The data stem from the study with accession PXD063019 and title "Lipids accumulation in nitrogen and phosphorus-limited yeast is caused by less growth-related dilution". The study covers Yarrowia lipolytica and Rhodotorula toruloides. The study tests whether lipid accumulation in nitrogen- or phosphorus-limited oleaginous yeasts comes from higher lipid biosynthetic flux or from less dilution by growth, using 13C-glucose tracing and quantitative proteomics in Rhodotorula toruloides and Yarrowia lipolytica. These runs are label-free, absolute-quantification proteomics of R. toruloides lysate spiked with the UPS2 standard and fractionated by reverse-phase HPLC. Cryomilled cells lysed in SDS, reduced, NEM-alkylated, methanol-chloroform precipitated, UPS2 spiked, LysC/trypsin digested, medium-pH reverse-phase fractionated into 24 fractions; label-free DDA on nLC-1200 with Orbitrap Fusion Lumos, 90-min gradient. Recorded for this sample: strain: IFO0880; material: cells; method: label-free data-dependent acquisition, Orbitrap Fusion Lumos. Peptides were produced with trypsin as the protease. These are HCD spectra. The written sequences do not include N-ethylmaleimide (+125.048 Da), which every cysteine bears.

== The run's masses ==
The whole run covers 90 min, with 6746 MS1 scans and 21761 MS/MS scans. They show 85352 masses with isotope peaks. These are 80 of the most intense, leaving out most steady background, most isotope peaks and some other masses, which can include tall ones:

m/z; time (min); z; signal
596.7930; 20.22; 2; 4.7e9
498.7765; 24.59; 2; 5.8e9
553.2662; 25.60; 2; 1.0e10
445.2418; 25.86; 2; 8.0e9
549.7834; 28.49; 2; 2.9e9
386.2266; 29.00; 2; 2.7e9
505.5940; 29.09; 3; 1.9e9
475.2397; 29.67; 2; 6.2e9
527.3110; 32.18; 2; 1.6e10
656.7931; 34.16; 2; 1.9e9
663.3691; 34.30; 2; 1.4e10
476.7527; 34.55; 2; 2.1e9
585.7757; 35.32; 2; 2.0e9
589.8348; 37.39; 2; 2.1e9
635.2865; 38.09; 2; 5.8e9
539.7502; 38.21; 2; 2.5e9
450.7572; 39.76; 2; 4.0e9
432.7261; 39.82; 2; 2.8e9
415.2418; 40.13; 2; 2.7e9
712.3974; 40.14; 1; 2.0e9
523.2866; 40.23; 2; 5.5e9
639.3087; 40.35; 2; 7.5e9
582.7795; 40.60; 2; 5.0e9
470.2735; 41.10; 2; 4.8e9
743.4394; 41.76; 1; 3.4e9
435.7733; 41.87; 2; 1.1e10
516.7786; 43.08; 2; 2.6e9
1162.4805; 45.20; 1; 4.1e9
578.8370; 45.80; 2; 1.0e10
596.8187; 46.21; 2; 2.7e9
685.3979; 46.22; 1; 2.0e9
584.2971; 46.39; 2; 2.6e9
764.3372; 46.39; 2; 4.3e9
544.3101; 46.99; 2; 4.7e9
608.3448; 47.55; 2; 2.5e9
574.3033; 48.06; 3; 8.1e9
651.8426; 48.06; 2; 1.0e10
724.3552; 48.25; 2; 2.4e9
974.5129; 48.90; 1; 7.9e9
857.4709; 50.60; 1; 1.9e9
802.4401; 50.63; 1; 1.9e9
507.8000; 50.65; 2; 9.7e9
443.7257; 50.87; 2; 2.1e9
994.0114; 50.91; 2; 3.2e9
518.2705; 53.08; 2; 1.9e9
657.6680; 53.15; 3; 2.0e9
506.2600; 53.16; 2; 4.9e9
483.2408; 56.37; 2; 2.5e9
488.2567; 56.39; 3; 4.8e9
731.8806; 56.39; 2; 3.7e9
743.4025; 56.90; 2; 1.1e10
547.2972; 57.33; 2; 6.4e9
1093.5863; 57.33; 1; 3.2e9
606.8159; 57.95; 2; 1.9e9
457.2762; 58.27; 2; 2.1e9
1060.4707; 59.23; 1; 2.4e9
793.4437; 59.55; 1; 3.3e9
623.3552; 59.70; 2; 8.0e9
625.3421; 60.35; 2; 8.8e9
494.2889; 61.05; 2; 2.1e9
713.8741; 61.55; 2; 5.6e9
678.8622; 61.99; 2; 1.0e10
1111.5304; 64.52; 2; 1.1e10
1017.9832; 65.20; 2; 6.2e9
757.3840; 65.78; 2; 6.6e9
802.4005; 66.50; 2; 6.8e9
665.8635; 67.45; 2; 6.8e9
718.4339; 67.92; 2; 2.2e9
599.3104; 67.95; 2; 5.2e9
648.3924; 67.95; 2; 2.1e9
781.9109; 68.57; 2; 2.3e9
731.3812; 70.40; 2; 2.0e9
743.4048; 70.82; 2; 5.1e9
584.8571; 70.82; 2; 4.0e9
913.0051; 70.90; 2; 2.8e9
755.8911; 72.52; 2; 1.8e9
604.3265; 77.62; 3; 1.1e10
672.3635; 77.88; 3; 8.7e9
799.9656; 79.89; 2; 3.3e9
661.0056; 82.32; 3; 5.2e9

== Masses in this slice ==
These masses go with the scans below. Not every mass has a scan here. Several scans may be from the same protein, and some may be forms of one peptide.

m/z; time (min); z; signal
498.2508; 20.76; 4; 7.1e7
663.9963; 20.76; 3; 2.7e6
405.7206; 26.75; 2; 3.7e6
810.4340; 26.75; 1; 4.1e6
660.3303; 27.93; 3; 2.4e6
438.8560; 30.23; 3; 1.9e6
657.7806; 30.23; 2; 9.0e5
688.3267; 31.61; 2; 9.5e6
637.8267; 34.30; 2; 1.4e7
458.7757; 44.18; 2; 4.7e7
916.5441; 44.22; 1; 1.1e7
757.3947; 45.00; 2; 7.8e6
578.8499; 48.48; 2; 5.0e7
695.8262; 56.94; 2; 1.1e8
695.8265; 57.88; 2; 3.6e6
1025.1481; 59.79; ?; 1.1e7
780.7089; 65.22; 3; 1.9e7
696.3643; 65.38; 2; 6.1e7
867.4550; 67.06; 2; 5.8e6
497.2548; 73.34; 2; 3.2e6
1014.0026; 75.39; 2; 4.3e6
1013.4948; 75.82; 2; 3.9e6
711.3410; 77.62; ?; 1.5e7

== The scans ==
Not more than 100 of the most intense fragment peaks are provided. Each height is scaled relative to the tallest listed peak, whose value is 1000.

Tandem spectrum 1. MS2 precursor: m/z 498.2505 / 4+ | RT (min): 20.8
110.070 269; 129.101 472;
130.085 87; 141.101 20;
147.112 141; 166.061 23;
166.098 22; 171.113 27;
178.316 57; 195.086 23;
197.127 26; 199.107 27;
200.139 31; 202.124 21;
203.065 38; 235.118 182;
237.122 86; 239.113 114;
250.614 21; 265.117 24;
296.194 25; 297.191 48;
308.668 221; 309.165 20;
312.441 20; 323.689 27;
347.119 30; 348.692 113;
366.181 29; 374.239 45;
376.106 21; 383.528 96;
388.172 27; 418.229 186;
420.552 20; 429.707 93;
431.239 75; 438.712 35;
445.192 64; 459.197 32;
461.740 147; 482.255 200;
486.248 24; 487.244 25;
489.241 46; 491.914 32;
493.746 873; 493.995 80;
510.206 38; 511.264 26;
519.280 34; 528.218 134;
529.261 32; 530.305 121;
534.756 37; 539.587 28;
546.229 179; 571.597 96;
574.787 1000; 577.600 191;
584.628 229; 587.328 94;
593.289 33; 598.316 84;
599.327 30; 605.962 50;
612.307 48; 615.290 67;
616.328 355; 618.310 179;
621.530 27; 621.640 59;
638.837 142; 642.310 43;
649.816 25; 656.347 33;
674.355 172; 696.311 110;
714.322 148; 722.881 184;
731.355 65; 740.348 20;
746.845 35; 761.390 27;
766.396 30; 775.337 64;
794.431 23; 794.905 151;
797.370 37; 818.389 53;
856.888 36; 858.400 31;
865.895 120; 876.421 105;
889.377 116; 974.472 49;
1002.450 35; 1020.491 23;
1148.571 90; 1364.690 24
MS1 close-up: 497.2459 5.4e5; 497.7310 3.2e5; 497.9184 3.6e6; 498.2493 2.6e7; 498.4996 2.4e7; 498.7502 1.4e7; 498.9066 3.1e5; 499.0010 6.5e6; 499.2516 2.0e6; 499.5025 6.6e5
Assignment: HTYGSPAKPENRYDNIK
How sure: 0.99
Alternatives: none
From: Coronin (RHTO0S_03e07602g, A0A061AMA5)
Peaks accounted for:
y1 +K 147.112
y3 +NI 374.239
y7++ 461.740
y9 +PE 1148.571
y9++ 574.787
y9+++ 383.528
y10++ +K 638.837
y11++ +A 674.355
y12++ +P 722.881
y12+++ 482.255
y13++ +S 766.396
y13+++ 511.264
y14++ +G 794.905
y15+++ +Y 584.628
y16+++ +T 618.310
b2 +HT 239.113
b4 +YG 459.197
b5 +S 546.229
b7 +PA 714.322
b10++ +KPE 534.756
b14+++ 539.587
b15++ +N 865.895
b15+++ 577.600
b16+++ +I 615.290
y1-H2O 129.101
y1-NH3 130.085
b5-H2O 528.218
b7-H2O 696.311
b15-H2O++ 856.888
p-H2O++++ 493.746
p-NH3++++ 493.995
internal AK 200.139
internal TY-CO 237.122
internal TY 265.117
internal PAK 297.191
internal PENRYD 775.337
imm H 110.070

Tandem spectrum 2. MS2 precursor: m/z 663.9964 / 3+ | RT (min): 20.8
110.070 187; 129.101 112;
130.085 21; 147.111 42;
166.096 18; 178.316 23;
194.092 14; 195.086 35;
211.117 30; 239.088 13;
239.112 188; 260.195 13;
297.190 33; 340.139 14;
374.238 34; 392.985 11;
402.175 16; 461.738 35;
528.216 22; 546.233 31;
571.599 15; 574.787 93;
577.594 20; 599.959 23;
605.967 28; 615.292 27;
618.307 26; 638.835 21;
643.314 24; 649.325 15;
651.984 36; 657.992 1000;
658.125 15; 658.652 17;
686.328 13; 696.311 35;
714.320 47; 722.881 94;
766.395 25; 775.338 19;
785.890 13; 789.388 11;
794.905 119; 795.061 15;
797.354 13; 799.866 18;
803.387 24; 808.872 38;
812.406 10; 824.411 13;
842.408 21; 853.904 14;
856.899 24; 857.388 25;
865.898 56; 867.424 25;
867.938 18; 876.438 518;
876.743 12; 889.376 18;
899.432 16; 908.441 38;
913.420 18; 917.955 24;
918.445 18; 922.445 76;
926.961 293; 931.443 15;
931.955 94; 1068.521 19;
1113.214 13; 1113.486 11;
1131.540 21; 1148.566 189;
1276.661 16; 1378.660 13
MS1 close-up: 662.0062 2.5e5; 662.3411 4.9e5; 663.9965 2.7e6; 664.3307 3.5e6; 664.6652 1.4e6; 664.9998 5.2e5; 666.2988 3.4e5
Same neutral mass as scan 1, in a different charge state and at about the same time. The peaks in common include scan 1's y7++, y9, y9++, y10++, y12++, y13++, y14++ and y16+++.
Assignment: HTYGSPAKPENRYDNIK
How sure: 0.99
Alternatives: none
From: Coronin (RHTO0S_03e07602g, A0A061AMA5)
Peaks accounted for:
y1 +K 147.111
y2 +I 260.195
y3 +N 374.238
y7++ 461.738
y9 +PE 1148.566
y9++ 574.787
y10 +K 1276.661
y10++ 638.835
y12++ +PA 722.881
y13++ +S 766.395
y14++ +G 794.905
y15++ +Y 876.438
y16++ +T 926.961
y16+++ 618.307
b2 +HT 239.112
b3 +Y 402.175
b5 +GS 546.233
b7 +PA 714.320
b8 +K 842.408
b10 +PE 1068.521
b14++ 808.872
b15++ +N 865.898
b16++ +I 922.445
y1-H2O 129.101
y1-NH3 130.085
y9-NH3 1131.540
y14-H2O++ 785.890
y15-H2O++ 867.424
y16-H2O++ 917.955
y16-NH3++ 918.445
b5-H2O 528.216
b7-H2O 696.311
b8-H2O 824.411
b14-H2O++ 799.866
b15-H2O++ 856.899
b15-NH3++ 857.388
b16-H2O++ 913.420
a2 211.117
a7 686.328
p-H2O+++ 657.992
internal PAK 297.190
internal PENRYD 775.338
imm H 110.070

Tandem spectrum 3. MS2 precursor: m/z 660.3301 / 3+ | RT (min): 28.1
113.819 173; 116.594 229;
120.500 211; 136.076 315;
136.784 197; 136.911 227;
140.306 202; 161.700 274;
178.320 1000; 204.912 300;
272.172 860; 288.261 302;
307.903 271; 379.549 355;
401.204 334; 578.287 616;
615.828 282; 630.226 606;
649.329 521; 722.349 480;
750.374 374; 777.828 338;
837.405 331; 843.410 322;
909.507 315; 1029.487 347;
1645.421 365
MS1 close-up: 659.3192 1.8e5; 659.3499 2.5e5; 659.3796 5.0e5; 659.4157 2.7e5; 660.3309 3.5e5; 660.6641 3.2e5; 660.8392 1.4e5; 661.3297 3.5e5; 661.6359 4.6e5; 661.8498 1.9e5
Assignment: AGTASTDRTPALSTASSASAR
How sure: 0.90
Alternatives: none
From: BY PROTMAP: gi|472584523|gb|EMS22109.1| Rho guanyl-nucleotide exchange factor [Rhodosporidium toruloides NP11] gi|647399370|emb|CDR43995.1| RHTO0S08e09098g1_1 [Rhodosporidium toruloides] (FGENESH: predicted gene_5.619, A0A0K3CE55)
Peaks accounted for:
y6 578.287
y7 +A 649.329
y8 +T 750.374
y9 +S 837.405
b11 1029.487

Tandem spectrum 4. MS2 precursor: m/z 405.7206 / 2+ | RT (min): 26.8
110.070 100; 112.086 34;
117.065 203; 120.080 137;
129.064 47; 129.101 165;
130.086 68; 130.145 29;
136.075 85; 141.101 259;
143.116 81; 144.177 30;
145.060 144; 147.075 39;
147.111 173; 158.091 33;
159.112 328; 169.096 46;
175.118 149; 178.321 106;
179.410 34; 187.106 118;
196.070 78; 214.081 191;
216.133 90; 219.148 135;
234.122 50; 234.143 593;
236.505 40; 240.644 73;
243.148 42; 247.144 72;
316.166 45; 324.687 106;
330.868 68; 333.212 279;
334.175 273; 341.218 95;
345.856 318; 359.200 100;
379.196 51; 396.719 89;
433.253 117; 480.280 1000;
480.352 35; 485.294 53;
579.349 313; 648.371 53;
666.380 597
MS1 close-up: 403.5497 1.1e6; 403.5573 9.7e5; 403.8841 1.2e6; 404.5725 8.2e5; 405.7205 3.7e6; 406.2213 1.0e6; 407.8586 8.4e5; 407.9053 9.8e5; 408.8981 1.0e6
Assignment: GSSVFVSK
How sure: 0.99
Alternatives: none
From: ubiquitinyl hydrolase 1 (AAT19DRAFT_10555, A0A2S9ZZ36)
Peaks accounted for:
y1 +K 147.111
y2 +S 234.143
y3 +V 333.212
y4 +F 480.280
y4++ 240.644
y5 +V 579.349
y6 +S 666.380
b2 +GS 145.060
y1-H2O 129.101
y1-NH3 130.086
y2-H2O 216.133
y6-H2O 648.371
y6-H2O++ 324.687
b3-H2O 214.081
a2 117.065
p-H2O++ 396.719
internal SV-CO 159.112
internal SV-H2O 169.096
internal SV 187.106
internal VF-CO 219.148
internal VF 247.144
internal SVF-H2O 316.166
internal SVF 334.175
imm F 120.080

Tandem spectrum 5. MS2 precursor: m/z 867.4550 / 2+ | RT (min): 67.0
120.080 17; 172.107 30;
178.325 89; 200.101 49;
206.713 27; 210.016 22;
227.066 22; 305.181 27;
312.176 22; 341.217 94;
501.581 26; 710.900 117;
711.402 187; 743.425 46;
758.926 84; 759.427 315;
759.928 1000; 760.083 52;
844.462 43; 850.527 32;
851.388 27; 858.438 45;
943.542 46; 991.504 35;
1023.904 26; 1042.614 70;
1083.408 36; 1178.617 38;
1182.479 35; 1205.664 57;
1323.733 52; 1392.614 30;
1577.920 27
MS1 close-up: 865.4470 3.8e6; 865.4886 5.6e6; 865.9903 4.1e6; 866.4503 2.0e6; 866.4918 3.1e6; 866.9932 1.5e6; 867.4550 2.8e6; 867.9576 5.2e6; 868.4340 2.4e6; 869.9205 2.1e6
Assignment: QASGGGAYVVTPLDITGK
How sure: 0.90
Alternatives: none
From: Coronin (RHTO0S_03e07602g, A0A061AMA5)
Peaks accounted for:
y3 +TGK 305.181
y7 743.425
y8 +T 844.462
y9 +V 943.542
y10 +V 1042.614
y11 +Y 1205.664
b2 +QA 200.101
a2 172.107
p-H2O++ 858.438

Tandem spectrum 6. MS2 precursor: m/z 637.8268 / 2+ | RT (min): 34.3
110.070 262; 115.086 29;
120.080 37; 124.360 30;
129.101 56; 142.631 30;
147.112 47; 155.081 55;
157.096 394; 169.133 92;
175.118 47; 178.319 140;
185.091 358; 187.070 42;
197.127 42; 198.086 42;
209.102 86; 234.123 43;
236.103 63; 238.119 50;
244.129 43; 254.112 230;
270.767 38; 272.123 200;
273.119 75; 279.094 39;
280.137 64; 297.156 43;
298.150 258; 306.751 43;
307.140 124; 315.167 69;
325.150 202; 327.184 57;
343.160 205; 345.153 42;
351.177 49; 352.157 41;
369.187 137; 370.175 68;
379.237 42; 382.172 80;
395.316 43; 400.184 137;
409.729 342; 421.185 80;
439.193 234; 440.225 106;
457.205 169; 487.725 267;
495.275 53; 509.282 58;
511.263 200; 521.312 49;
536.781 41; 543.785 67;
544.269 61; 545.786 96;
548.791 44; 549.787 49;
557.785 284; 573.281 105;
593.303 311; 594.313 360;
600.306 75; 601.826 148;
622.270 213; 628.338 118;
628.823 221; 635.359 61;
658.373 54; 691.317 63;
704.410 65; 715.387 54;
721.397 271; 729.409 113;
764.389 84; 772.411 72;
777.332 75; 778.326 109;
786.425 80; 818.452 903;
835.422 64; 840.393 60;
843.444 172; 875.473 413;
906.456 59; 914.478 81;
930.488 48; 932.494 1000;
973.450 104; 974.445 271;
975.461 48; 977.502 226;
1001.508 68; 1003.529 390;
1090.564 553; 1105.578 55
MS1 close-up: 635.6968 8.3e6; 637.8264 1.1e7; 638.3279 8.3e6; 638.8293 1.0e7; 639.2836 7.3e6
Assignment: no peptide assigned

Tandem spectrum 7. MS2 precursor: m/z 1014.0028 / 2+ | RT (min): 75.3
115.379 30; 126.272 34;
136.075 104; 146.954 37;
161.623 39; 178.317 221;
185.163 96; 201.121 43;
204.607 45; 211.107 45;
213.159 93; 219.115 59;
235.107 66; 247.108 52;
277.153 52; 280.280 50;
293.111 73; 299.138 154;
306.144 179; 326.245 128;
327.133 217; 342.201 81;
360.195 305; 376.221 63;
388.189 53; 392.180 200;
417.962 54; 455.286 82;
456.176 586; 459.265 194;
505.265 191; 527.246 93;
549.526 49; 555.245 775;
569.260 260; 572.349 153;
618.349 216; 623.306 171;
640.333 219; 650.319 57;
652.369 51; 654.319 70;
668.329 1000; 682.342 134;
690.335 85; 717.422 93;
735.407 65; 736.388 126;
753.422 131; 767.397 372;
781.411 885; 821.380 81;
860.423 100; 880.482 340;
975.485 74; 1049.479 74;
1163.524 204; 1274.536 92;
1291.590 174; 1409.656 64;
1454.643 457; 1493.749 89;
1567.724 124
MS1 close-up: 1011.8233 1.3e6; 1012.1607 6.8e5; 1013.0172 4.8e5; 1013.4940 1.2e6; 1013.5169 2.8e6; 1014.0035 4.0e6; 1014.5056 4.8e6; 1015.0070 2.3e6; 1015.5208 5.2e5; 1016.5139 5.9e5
Assignment: VLM[+15.9949]VLYQNDIMDEDAIK with an M+1 precursor
How sure: 0.90
Alternatives: none
From: RHTO0S18e00474g1_1 (RHTO0S_18e00474g, A0A061BEP9)
Peaks accounted for:
y6 690.335
y7 +M 821.380
y9 +DI 1049.479
y10 +N 1163.524
y11 +Q 1291.590
y12 +Y 1454.643
y13 +L 1567.724
b2 +VL 213.159
b3 +M[+15.9949] 360.195
b4 +V 459.265
b5 +L 572.349
b6 +Y 735.407
y11-NH3 1274.536
a2 185.163
internal VLY 376.221
imm Y 136.075

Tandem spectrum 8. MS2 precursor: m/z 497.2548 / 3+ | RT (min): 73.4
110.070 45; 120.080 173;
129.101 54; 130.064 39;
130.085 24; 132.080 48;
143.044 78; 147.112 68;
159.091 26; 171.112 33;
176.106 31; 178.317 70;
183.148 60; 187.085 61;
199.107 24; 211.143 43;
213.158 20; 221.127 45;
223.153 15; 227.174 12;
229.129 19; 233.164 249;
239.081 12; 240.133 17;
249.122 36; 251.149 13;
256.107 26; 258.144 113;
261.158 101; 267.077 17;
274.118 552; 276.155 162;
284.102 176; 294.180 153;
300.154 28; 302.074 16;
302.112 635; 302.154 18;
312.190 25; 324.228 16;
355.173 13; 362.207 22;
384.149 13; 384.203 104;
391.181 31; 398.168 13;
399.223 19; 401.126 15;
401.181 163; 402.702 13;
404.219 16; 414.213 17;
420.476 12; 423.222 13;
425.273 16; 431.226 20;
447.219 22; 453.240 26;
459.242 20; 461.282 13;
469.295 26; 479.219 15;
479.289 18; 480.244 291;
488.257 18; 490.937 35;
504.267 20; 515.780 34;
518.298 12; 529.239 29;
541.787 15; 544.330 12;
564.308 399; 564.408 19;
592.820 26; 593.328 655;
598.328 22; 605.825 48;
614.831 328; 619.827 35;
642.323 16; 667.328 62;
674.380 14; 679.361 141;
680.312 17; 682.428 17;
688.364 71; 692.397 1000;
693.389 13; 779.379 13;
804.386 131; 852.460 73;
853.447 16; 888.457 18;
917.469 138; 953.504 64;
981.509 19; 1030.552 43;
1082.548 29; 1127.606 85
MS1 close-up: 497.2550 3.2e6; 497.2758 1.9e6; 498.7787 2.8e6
Assignment: no reliable match
Seems to contain ions of: IFTPILHYIDEK [z=3] - y1 147.112, b2 261.158, y2 276.155, b3 362.207, y3 391.181, y4 504.267, y5 667.328, y6 804.386, y7 917.469, y8 1030.552, y9 1127.606

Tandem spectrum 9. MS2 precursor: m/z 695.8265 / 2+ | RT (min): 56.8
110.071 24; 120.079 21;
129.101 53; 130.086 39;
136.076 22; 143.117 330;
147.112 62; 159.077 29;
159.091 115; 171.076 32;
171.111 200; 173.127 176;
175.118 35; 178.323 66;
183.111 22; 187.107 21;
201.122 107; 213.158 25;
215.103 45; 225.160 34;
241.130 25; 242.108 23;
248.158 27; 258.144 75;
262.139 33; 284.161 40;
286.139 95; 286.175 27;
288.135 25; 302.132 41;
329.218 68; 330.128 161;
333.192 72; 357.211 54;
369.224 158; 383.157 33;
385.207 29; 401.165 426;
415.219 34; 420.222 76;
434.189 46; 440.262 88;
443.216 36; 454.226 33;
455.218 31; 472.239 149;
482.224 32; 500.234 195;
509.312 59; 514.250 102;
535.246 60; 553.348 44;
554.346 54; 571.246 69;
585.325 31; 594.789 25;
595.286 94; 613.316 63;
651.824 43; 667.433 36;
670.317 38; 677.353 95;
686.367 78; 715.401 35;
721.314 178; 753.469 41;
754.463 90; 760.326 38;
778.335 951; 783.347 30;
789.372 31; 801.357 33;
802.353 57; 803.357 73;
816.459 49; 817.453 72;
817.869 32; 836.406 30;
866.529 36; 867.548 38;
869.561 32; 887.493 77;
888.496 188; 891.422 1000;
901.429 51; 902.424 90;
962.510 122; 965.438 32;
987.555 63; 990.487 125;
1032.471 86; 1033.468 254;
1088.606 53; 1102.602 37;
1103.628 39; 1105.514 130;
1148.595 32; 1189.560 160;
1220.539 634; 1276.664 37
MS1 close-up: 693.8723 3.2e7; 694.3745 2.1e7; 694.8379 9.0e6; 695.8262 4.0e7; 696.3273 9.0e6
Assignment: AVDDVLGGEDSWK
How sure: 0.99
Alternatives: none
From: DNA-directed RNA polymerase subunit (FGENESH: predicted gene_15.13, A0A061BFK7)
Peaks accounted for:
y1 +K 147.112
y2 +W 333.192
y3 +S 420.222
y4 +D 535.246
y6 +GE 721.314
y7 +G 778.335
y8 +L 891.422
y9 +V 990.487
y10 +D 1105.514
y11 +D 1220.539
b2 +AV 171.111
b3 +D 286.139
b4 +D 401.165
b5 +V 500.234
b6 +L 613.316
y1-H2O 129.101
y1-NH3 130.086
y7-H2O 760.326
b4-H2O 383.157
b5-H2O 482.224
a2 143.117
a3 258.144
a5 472.239
a6 585.325
internal VD-CO 187.107
internal VL 213.158
internal VD 215.103
internal VDD 330.128
internal DVLG 385.207
imm W 159.091

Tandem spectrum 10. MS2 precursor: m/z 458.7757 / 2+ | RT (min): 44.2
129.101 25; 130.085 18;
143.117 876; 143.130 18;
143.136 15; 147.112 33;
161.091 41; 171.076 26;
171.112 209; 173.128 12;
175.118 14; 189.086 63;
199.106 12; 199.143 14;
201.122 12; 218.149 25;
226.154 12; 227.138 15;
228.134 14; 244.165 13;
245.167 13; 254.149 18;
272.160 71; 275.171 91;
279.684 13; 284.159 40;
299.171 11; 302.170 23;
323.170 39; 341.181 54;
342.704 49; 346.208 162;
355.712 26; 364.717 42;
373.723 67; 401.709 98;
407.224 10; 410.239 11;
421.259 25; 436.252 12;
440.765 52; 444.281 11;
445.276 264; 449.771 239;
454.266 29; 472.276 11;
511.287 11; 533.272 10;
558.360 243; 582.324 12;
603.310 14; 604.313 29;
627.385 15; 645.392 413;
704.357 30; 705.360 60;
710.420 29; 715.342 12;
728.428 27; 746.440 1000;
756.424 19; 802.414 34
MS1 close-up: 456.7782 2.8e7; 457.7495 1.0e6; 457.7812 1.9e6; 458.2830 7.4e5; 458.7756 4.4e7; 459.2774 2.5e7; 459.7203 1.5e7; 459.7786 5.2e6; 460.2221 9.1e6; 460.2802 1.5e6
Assignment: GITSIVAGAK
How sure: 0.99
Alternatives: none
From: Quinonprotein alcohol dehydrogenase-like superfamily (FGENESH: predicted gene_2.219, A0A0K3C681)
Peaks accounted for:
y1 +K 147.112
y2 +A 218.149
y3 +G 275.171
y4 +A 346.208
y5 +V 445.276
y6 +I 558.360
y6++ 279.684
y7 +S 645.392
y8 +T 746.440
y8++ 373.723
b2 +GI 171.112
b3 +T 272.160
b5 +SI 472.276
y1-H2O 129.101
y1-NH3 130.085
y2-NH3 201.122
y7-H2O 627.385
y8-H2O 728.428
y8-H2O++ 364.717
y9-H2O++ 421.259
b3-H2O 254.149
b4-H2O 341.181
b5-H2O 454.266
a2 143.117
a3 244.165
a5 444.281
p-H2O++ 449.771
internal TS-CO 161.091
internal TS-H2O 171.076
internal TS 189.086
internal VAG 228.134
internal ITS-H2O 284.159
internal VAGA 299.171
internal ITS 302.170

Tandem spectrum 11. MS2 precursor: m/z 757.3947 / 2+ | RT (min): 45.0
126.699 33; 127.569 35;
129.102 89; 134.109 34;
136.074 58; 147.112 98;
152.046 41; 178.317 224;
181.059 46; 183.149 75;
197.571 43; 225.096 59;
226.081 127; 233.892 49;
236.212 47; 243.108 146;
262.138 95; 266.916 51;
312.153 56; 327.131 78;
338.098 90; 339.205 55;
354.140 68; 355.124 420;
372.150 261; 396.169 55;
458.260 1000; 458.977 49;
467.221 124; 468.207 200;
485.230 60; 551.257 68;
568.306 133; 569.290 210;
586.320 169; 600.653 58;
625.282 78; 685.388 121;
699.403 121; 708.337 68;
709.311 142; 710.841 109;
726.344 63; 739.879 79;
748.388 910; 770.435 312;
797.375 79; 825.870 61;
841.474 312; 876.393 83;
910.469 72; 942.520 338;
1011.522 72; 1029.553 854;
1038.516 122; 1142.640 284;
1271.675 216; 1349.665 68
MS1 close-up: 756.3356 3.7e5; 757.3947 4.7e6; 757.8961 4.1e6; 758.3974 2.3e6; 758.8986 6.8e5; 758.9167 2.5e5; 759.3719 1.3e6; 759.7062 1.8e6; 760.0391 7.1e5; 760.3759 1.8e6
Assignment: QNELSTAAIQPVDK
How sure: 0.99
Alternatives: none
From: FGENESH: predicted gene_11.262 protein (FGENESH: predicted gene_11.262, A0A0K3CN61)
Peaks accounted for:
y1 +K 147.112
y2 +D 262.138
y4 +PV 458.260
y5 +Q 586.320
y6 +I 699.403
y7 +A 770.435
y8 +A 841.474
y9 +T 942.520
y10 +S 1029.553
y11 +L 1142.640
y12 +E 1271.675
b2 +QN 243.108
b3 +E 372.150
b4 +L 485.230
y1-H2O 129.102
y5-H2O 568.306
y5-NH3 569.290
b2-H2O 225.096
b2-NH3 226.081
b3-H2O 354.140
b3-NH3 355.124
b4-H2O 467.221
b4-NH3 468.207
b7-H2O 726.344
b8-H2O 797.375
b9-H2O 910.469
b10-H2O 1038.516
b13-H2O 1349.665
p-H2O++ 748.388
internal PVD 312.153

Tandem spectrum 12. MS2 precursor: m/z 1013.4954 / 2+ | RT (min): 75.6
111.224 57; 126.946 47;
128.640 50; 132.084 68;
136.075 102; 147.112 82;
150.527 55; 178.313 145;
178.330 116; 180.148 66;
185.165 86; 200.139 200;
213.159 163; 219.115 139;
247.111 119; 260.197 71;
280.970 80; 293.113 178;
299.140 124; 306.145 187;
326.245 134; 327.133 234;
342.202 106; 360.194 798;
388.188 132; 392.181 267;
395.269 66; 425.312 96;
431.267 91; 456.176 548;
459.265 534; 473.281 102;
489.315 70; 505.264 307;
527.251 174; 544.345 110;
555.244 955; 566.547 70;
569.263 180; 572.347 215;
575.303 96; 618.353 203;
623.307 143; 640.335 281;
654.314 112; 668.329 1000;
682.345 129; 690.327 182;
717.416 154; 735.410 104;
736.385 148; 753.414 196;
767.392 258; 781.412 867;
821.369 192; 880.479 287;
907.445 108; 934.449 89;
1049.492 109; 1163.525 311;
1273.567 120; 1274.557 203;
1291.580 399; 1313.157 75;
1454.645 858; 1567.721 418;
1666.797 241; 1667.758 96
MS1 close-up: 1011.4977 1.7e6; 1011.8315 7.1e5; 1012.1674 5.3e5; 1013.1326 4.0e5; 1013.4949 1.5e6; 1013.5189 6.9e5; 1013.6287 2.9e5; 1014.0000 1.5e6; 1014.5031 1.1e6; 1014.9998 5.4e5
Assignment: VLM[+15.9949]VLYQNDIMDEDAIK
How sure: 0.99
Alternatives: none
From: RHTO0S18e00474g1_1 (RHTO0S_18e00474g, A0A061BEP9)
Peaks accounted for:
y1 +K 147.112
y2 +I 260.197
y5 +EDA 575.303
y6 +D 690.327
y7 +M 821.369
y8 +I 934.449
y10 +ND 1163.525
y11 +Q 1291.580
y12 +Y 1454.645
y13 +L 1567.721
y14 +V 1666.797
b2 +VL 213.159
b3 +M[+15.9949] 360.194
b4 +V 459.265
b5 +L 572.347
b6 +Y 735.410
y11-H2O 1273.567
y11-NH3 1274.557
a2 185.165
a4 431.267
internal LM[+15.9949]VL 473.281
imm Y 136.075

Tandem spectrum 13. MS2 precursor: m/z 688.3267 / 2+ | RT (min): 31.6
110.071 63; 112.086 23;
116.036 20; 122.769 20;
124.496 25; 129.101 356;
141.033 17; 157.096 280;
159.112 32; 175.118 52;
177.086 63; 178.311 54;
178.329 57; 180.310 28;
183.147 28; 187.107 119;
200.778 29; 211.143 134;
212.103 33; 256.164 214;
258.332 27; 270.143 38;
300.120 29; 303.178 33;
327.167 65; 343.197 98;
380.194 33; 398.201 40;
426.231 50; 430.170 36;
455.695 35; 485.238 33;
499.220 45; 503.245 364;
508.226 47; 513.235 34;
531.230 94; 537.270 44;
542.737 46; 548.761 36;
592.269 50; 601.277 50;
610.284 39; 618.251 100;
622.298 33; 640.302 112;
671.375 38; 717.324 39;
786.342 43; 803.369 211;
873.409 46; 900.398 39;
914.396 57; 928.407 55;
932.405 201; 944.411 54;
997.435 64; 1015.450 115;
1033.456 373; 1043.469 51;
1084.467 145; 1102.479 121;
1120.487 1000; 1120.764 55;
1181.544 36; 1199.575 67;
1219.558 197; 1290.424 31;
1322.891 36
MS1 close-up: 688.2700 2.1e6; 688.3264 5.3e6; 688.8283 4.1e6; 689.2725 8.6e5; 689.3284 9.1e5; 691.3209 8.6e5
Assignment: GVVSTEYHPAGTAS
How sure: 0.99
Alternatives: none
From: GMC oxidoreductase (Rt10032_c02g1063, A0A511KAS5)
Peaks accounted for:
y2 +AS 177.086
y6 503.245
y7 +H 640.302
y8 +Y 803.369
y9 +E 932.405
y10 +T 1033.456
y11 +S 1120.487
y12 +V 1219.558
y12++ 610.284
b2 +GV 157.096
b3 +V 256.164
b4 +S 343.197
b8 873.409
b12 1199.575
y6-H2O 485.238
y7-H2O 622.298
y9-H2O 914.396
y10-H2O 1015.450
y10-H2O++ 508.226
y11-H2O 1102.479
y12-H2O++ 601.277
b5-H2O 426.231
b12-H2O 1181.544
a2 129.101
internal VS-CO 159.112
internal VS 187.107
internal PAGT 327.167
internal PAGTA 398.201
internal EYH 430.170
imm H 110.071

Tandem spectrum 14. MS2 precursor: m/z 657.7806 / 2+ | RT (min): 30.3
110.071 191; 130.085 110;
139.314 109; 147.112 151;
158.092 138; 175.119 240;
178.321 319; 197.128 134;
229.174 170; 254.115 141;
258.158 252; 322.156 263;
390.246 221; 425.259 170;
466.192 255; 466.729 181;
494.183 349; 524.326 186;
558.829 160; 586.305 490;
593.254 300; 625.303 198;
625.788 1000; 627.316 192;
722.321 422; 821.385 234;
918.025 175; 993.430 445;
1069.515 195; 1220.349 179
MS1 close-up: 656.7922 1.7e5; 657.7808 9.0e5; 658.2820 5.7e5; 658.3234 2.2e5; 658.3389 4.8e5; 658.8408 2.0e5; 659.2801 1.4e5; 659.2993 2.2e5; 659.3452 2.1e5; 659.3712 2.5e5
Assignment: ACGHVGDIDM[+15.9949]R
How sure: 0.90
Alternatives: none
From: RHTO0S18e00474g1_1 (RHTO0S_18e00474g, A0A061BEP9)
Peaks accounted for:
y1 +R 175.119
y2 +M[+15.9949] 322.156
y6 722.321
y7 +V 821.385
b4 494.183
b5 +V 593.254
y1-NH3 158.092
y2-CH4SO 258.158
a4 466.192
p-CH4SO++ 625.788
imm H 110.071

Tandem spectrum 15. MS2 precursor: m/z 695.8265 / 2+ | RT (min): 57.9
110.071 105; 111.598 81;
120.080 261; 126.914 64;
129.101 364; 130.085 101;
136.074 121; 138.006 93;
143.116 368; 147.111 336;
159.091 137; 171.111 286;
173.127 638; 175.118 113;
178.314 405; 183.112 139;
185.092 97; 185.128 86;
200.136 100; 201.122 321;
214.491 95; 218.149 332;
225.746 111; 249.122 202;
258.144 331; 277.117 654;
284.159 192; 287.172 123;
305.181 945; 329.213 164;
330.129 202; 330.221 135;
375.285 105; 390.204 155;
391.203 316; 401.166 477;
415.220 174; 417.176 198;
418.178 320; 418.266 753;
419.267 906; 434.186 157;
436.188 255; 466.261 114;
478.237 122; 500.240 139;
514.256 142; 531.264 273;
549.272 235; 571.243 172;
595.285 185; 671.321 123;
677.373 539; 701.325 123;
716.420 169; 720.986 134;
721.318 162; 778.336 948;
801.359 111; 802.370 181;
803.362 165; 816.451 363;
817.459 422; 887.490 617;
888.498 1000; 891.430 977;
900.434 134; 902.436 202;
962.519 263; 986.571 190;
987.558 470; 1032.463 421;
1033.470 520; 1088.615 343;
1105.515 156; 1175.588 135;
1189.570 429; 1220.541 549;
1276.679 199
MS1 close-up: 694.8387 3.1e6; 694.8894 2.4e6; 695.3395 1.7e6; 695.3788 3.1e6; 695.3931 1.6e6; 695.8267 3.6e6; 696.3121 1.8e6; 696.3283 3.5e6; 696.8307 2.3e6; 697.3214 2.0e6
Same precursor as scan 9. Shared peaks include scan 9's b4, b5, y1, y6, y7, y8, y10 and y11.
Assignment: AVDDVLGGEDSWK
How sure: 0.99
Alternatives: none
From: DNA-directed RNA polymerase subunit (FGENESH: predicted gene_15.13, A0A061BFK7)
Peaks accounted for:
y1 +K 147.111
y6 721.318
y7 +G 778.336
y8 +L 891.430
y10 +DV 1105.515
y11 +D 1220.541
b2 +AV 171.111
b4 +DD 401.166
b5 +V 500.240
y1-H2O 129.101
y1-NH3 130.085
a2 143.116
a3 258.144
internal VDD 330.129
imm W 159.091

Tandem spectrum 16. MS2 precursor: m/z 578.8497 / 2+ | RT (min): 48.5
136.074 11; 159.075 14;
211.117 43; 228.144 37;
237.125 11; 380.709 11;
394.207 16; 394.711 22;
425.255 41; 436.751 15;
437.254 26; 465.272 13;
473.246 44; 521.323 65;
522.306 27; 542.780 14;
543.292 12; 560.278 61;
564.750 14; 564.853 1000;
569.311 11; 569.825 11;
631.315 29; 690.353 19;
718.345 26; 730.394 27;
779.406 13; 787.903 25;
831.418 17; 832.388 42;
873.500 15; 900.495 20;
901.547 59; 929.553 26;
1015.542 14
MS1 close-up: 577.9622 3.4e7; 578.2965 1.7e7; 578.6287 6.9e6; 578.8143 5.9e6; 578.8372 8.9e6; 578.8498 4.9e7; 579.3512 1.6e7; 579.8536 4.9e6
Assignment: not identified
Seems to contain ions of: ASDLRFPINSASPNSR [z=3] - b2 159.075, y4 473.246, b5 543.292, y5 560.278, y6 631.315, b6 690.353, y7 718.345, y8 832.388, b8 900.495

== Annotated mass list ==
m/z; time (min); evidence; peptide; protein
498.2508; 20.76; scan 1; HTYGSPAKPENRYDNIK; Coronin (A0A061AMA5)
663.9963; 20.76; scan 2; HTYGSPAKPENRYDNIK; Coronin (A0A061AMA5)
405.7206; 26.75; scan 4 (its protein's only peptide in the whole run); GSSVFVSK; ubiquitinyl hydrolase 1 (A0A2S9ZZ36) (rests on one peptide)
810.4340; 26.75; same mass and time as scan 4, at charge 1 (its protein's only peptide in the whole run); GSSVFVSK; ubiquitinyl hydrolase 1 (A0A2S9ZZ36) (rests on one peptide)
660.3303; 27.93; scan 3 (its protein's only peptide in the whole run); AGTASTDRTPALSTASSASAR; BY PROTMAP: gi|472584523|gb|EMS22109.1| Rho guanyl-nucleotide exchange factor [Rhodosporidium toruloides NP11] gi|647399370|emb|CDR43995.1| RHTO0S08e09098g1_1 [Rhodosporidium toruloides] (A0A0K3CE55) (rests on one peptide)
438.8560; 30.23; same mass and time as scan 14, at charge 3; ACGHVGDIDM[+15.9949]R; RHTO0S18e00474g1_1 (A0A061BEP9)
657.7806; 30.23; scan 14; ACGHVGDIDM[+15.9949]R; RHTO0S18e00474g1_1 (A0A061BEP9)
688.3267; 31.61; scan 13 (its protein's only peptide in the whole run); GVVSTEYHPAGTAS; GMC oxidoreductase (A0A511KAS5) (rests on one peptide)
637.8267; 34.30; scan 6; no label; -
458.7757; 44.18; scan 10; GITSIVAGAK; Quinonprotein alcohol dehydrogenase-like superfamily (A0A0K3C681)
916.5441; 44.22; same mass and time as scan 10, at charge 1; GITSIVAGAK; Quinonprotein alcohol dehydrogenase-like superfamily (A0A0K3C681)
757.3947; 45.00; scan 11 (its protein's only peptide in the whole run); QNELSTAAIQPVDK; FGENESH: predicted gene_11.262 protein (A0A0K3CN61) (rests on one peptide)
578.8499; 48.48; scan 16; no label; -
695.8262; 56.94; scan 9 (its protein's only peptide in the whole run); AVDDVLGGEDSWK; DNA-directed RNA polymerase subunit (A0A061BFK7) (rests on one peptide)
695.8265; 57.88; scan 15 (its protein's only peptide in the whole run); AVDDVLGGEDSWK; DNA-directed RNA polymerase subunit (A0A061BFK7) (rests on one peptide)
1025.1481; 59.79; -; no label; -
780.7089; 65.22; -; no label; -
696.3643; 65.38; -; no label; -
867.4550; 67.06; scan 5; QASGGGAYVVTPLDITGK; Coronin (A0A061AMA5)
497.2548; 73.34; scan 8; no label; -
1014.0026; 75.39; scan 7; VLM[+15.9949]VLYQNDIMDEDAIK with an M+1 precursor; RHTO0S18e00474g1_1 (A0A061BEP9)
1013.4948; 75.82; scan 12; VLM[+15.9949]VLYQNDIMDEDAIK; RHTO0S18e00474g1_1 (A0A061BEP9)
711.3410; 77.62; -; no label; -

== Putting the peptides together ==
- Scans 1, 2 and 5: 2 peptides of Coronin (RHTO0S_03e07602g, A0A061AMA5). These scans cover residues 12-28 and 51-68 of its 525 residues.
- Scans 7, 12 and 14: 2 peptides of RHTO0S18e00474g1_1 (RHTO0S_18e00474g, A0A061BEP9). These scans cover residues 124-134 and 343-359 of its 403 residues.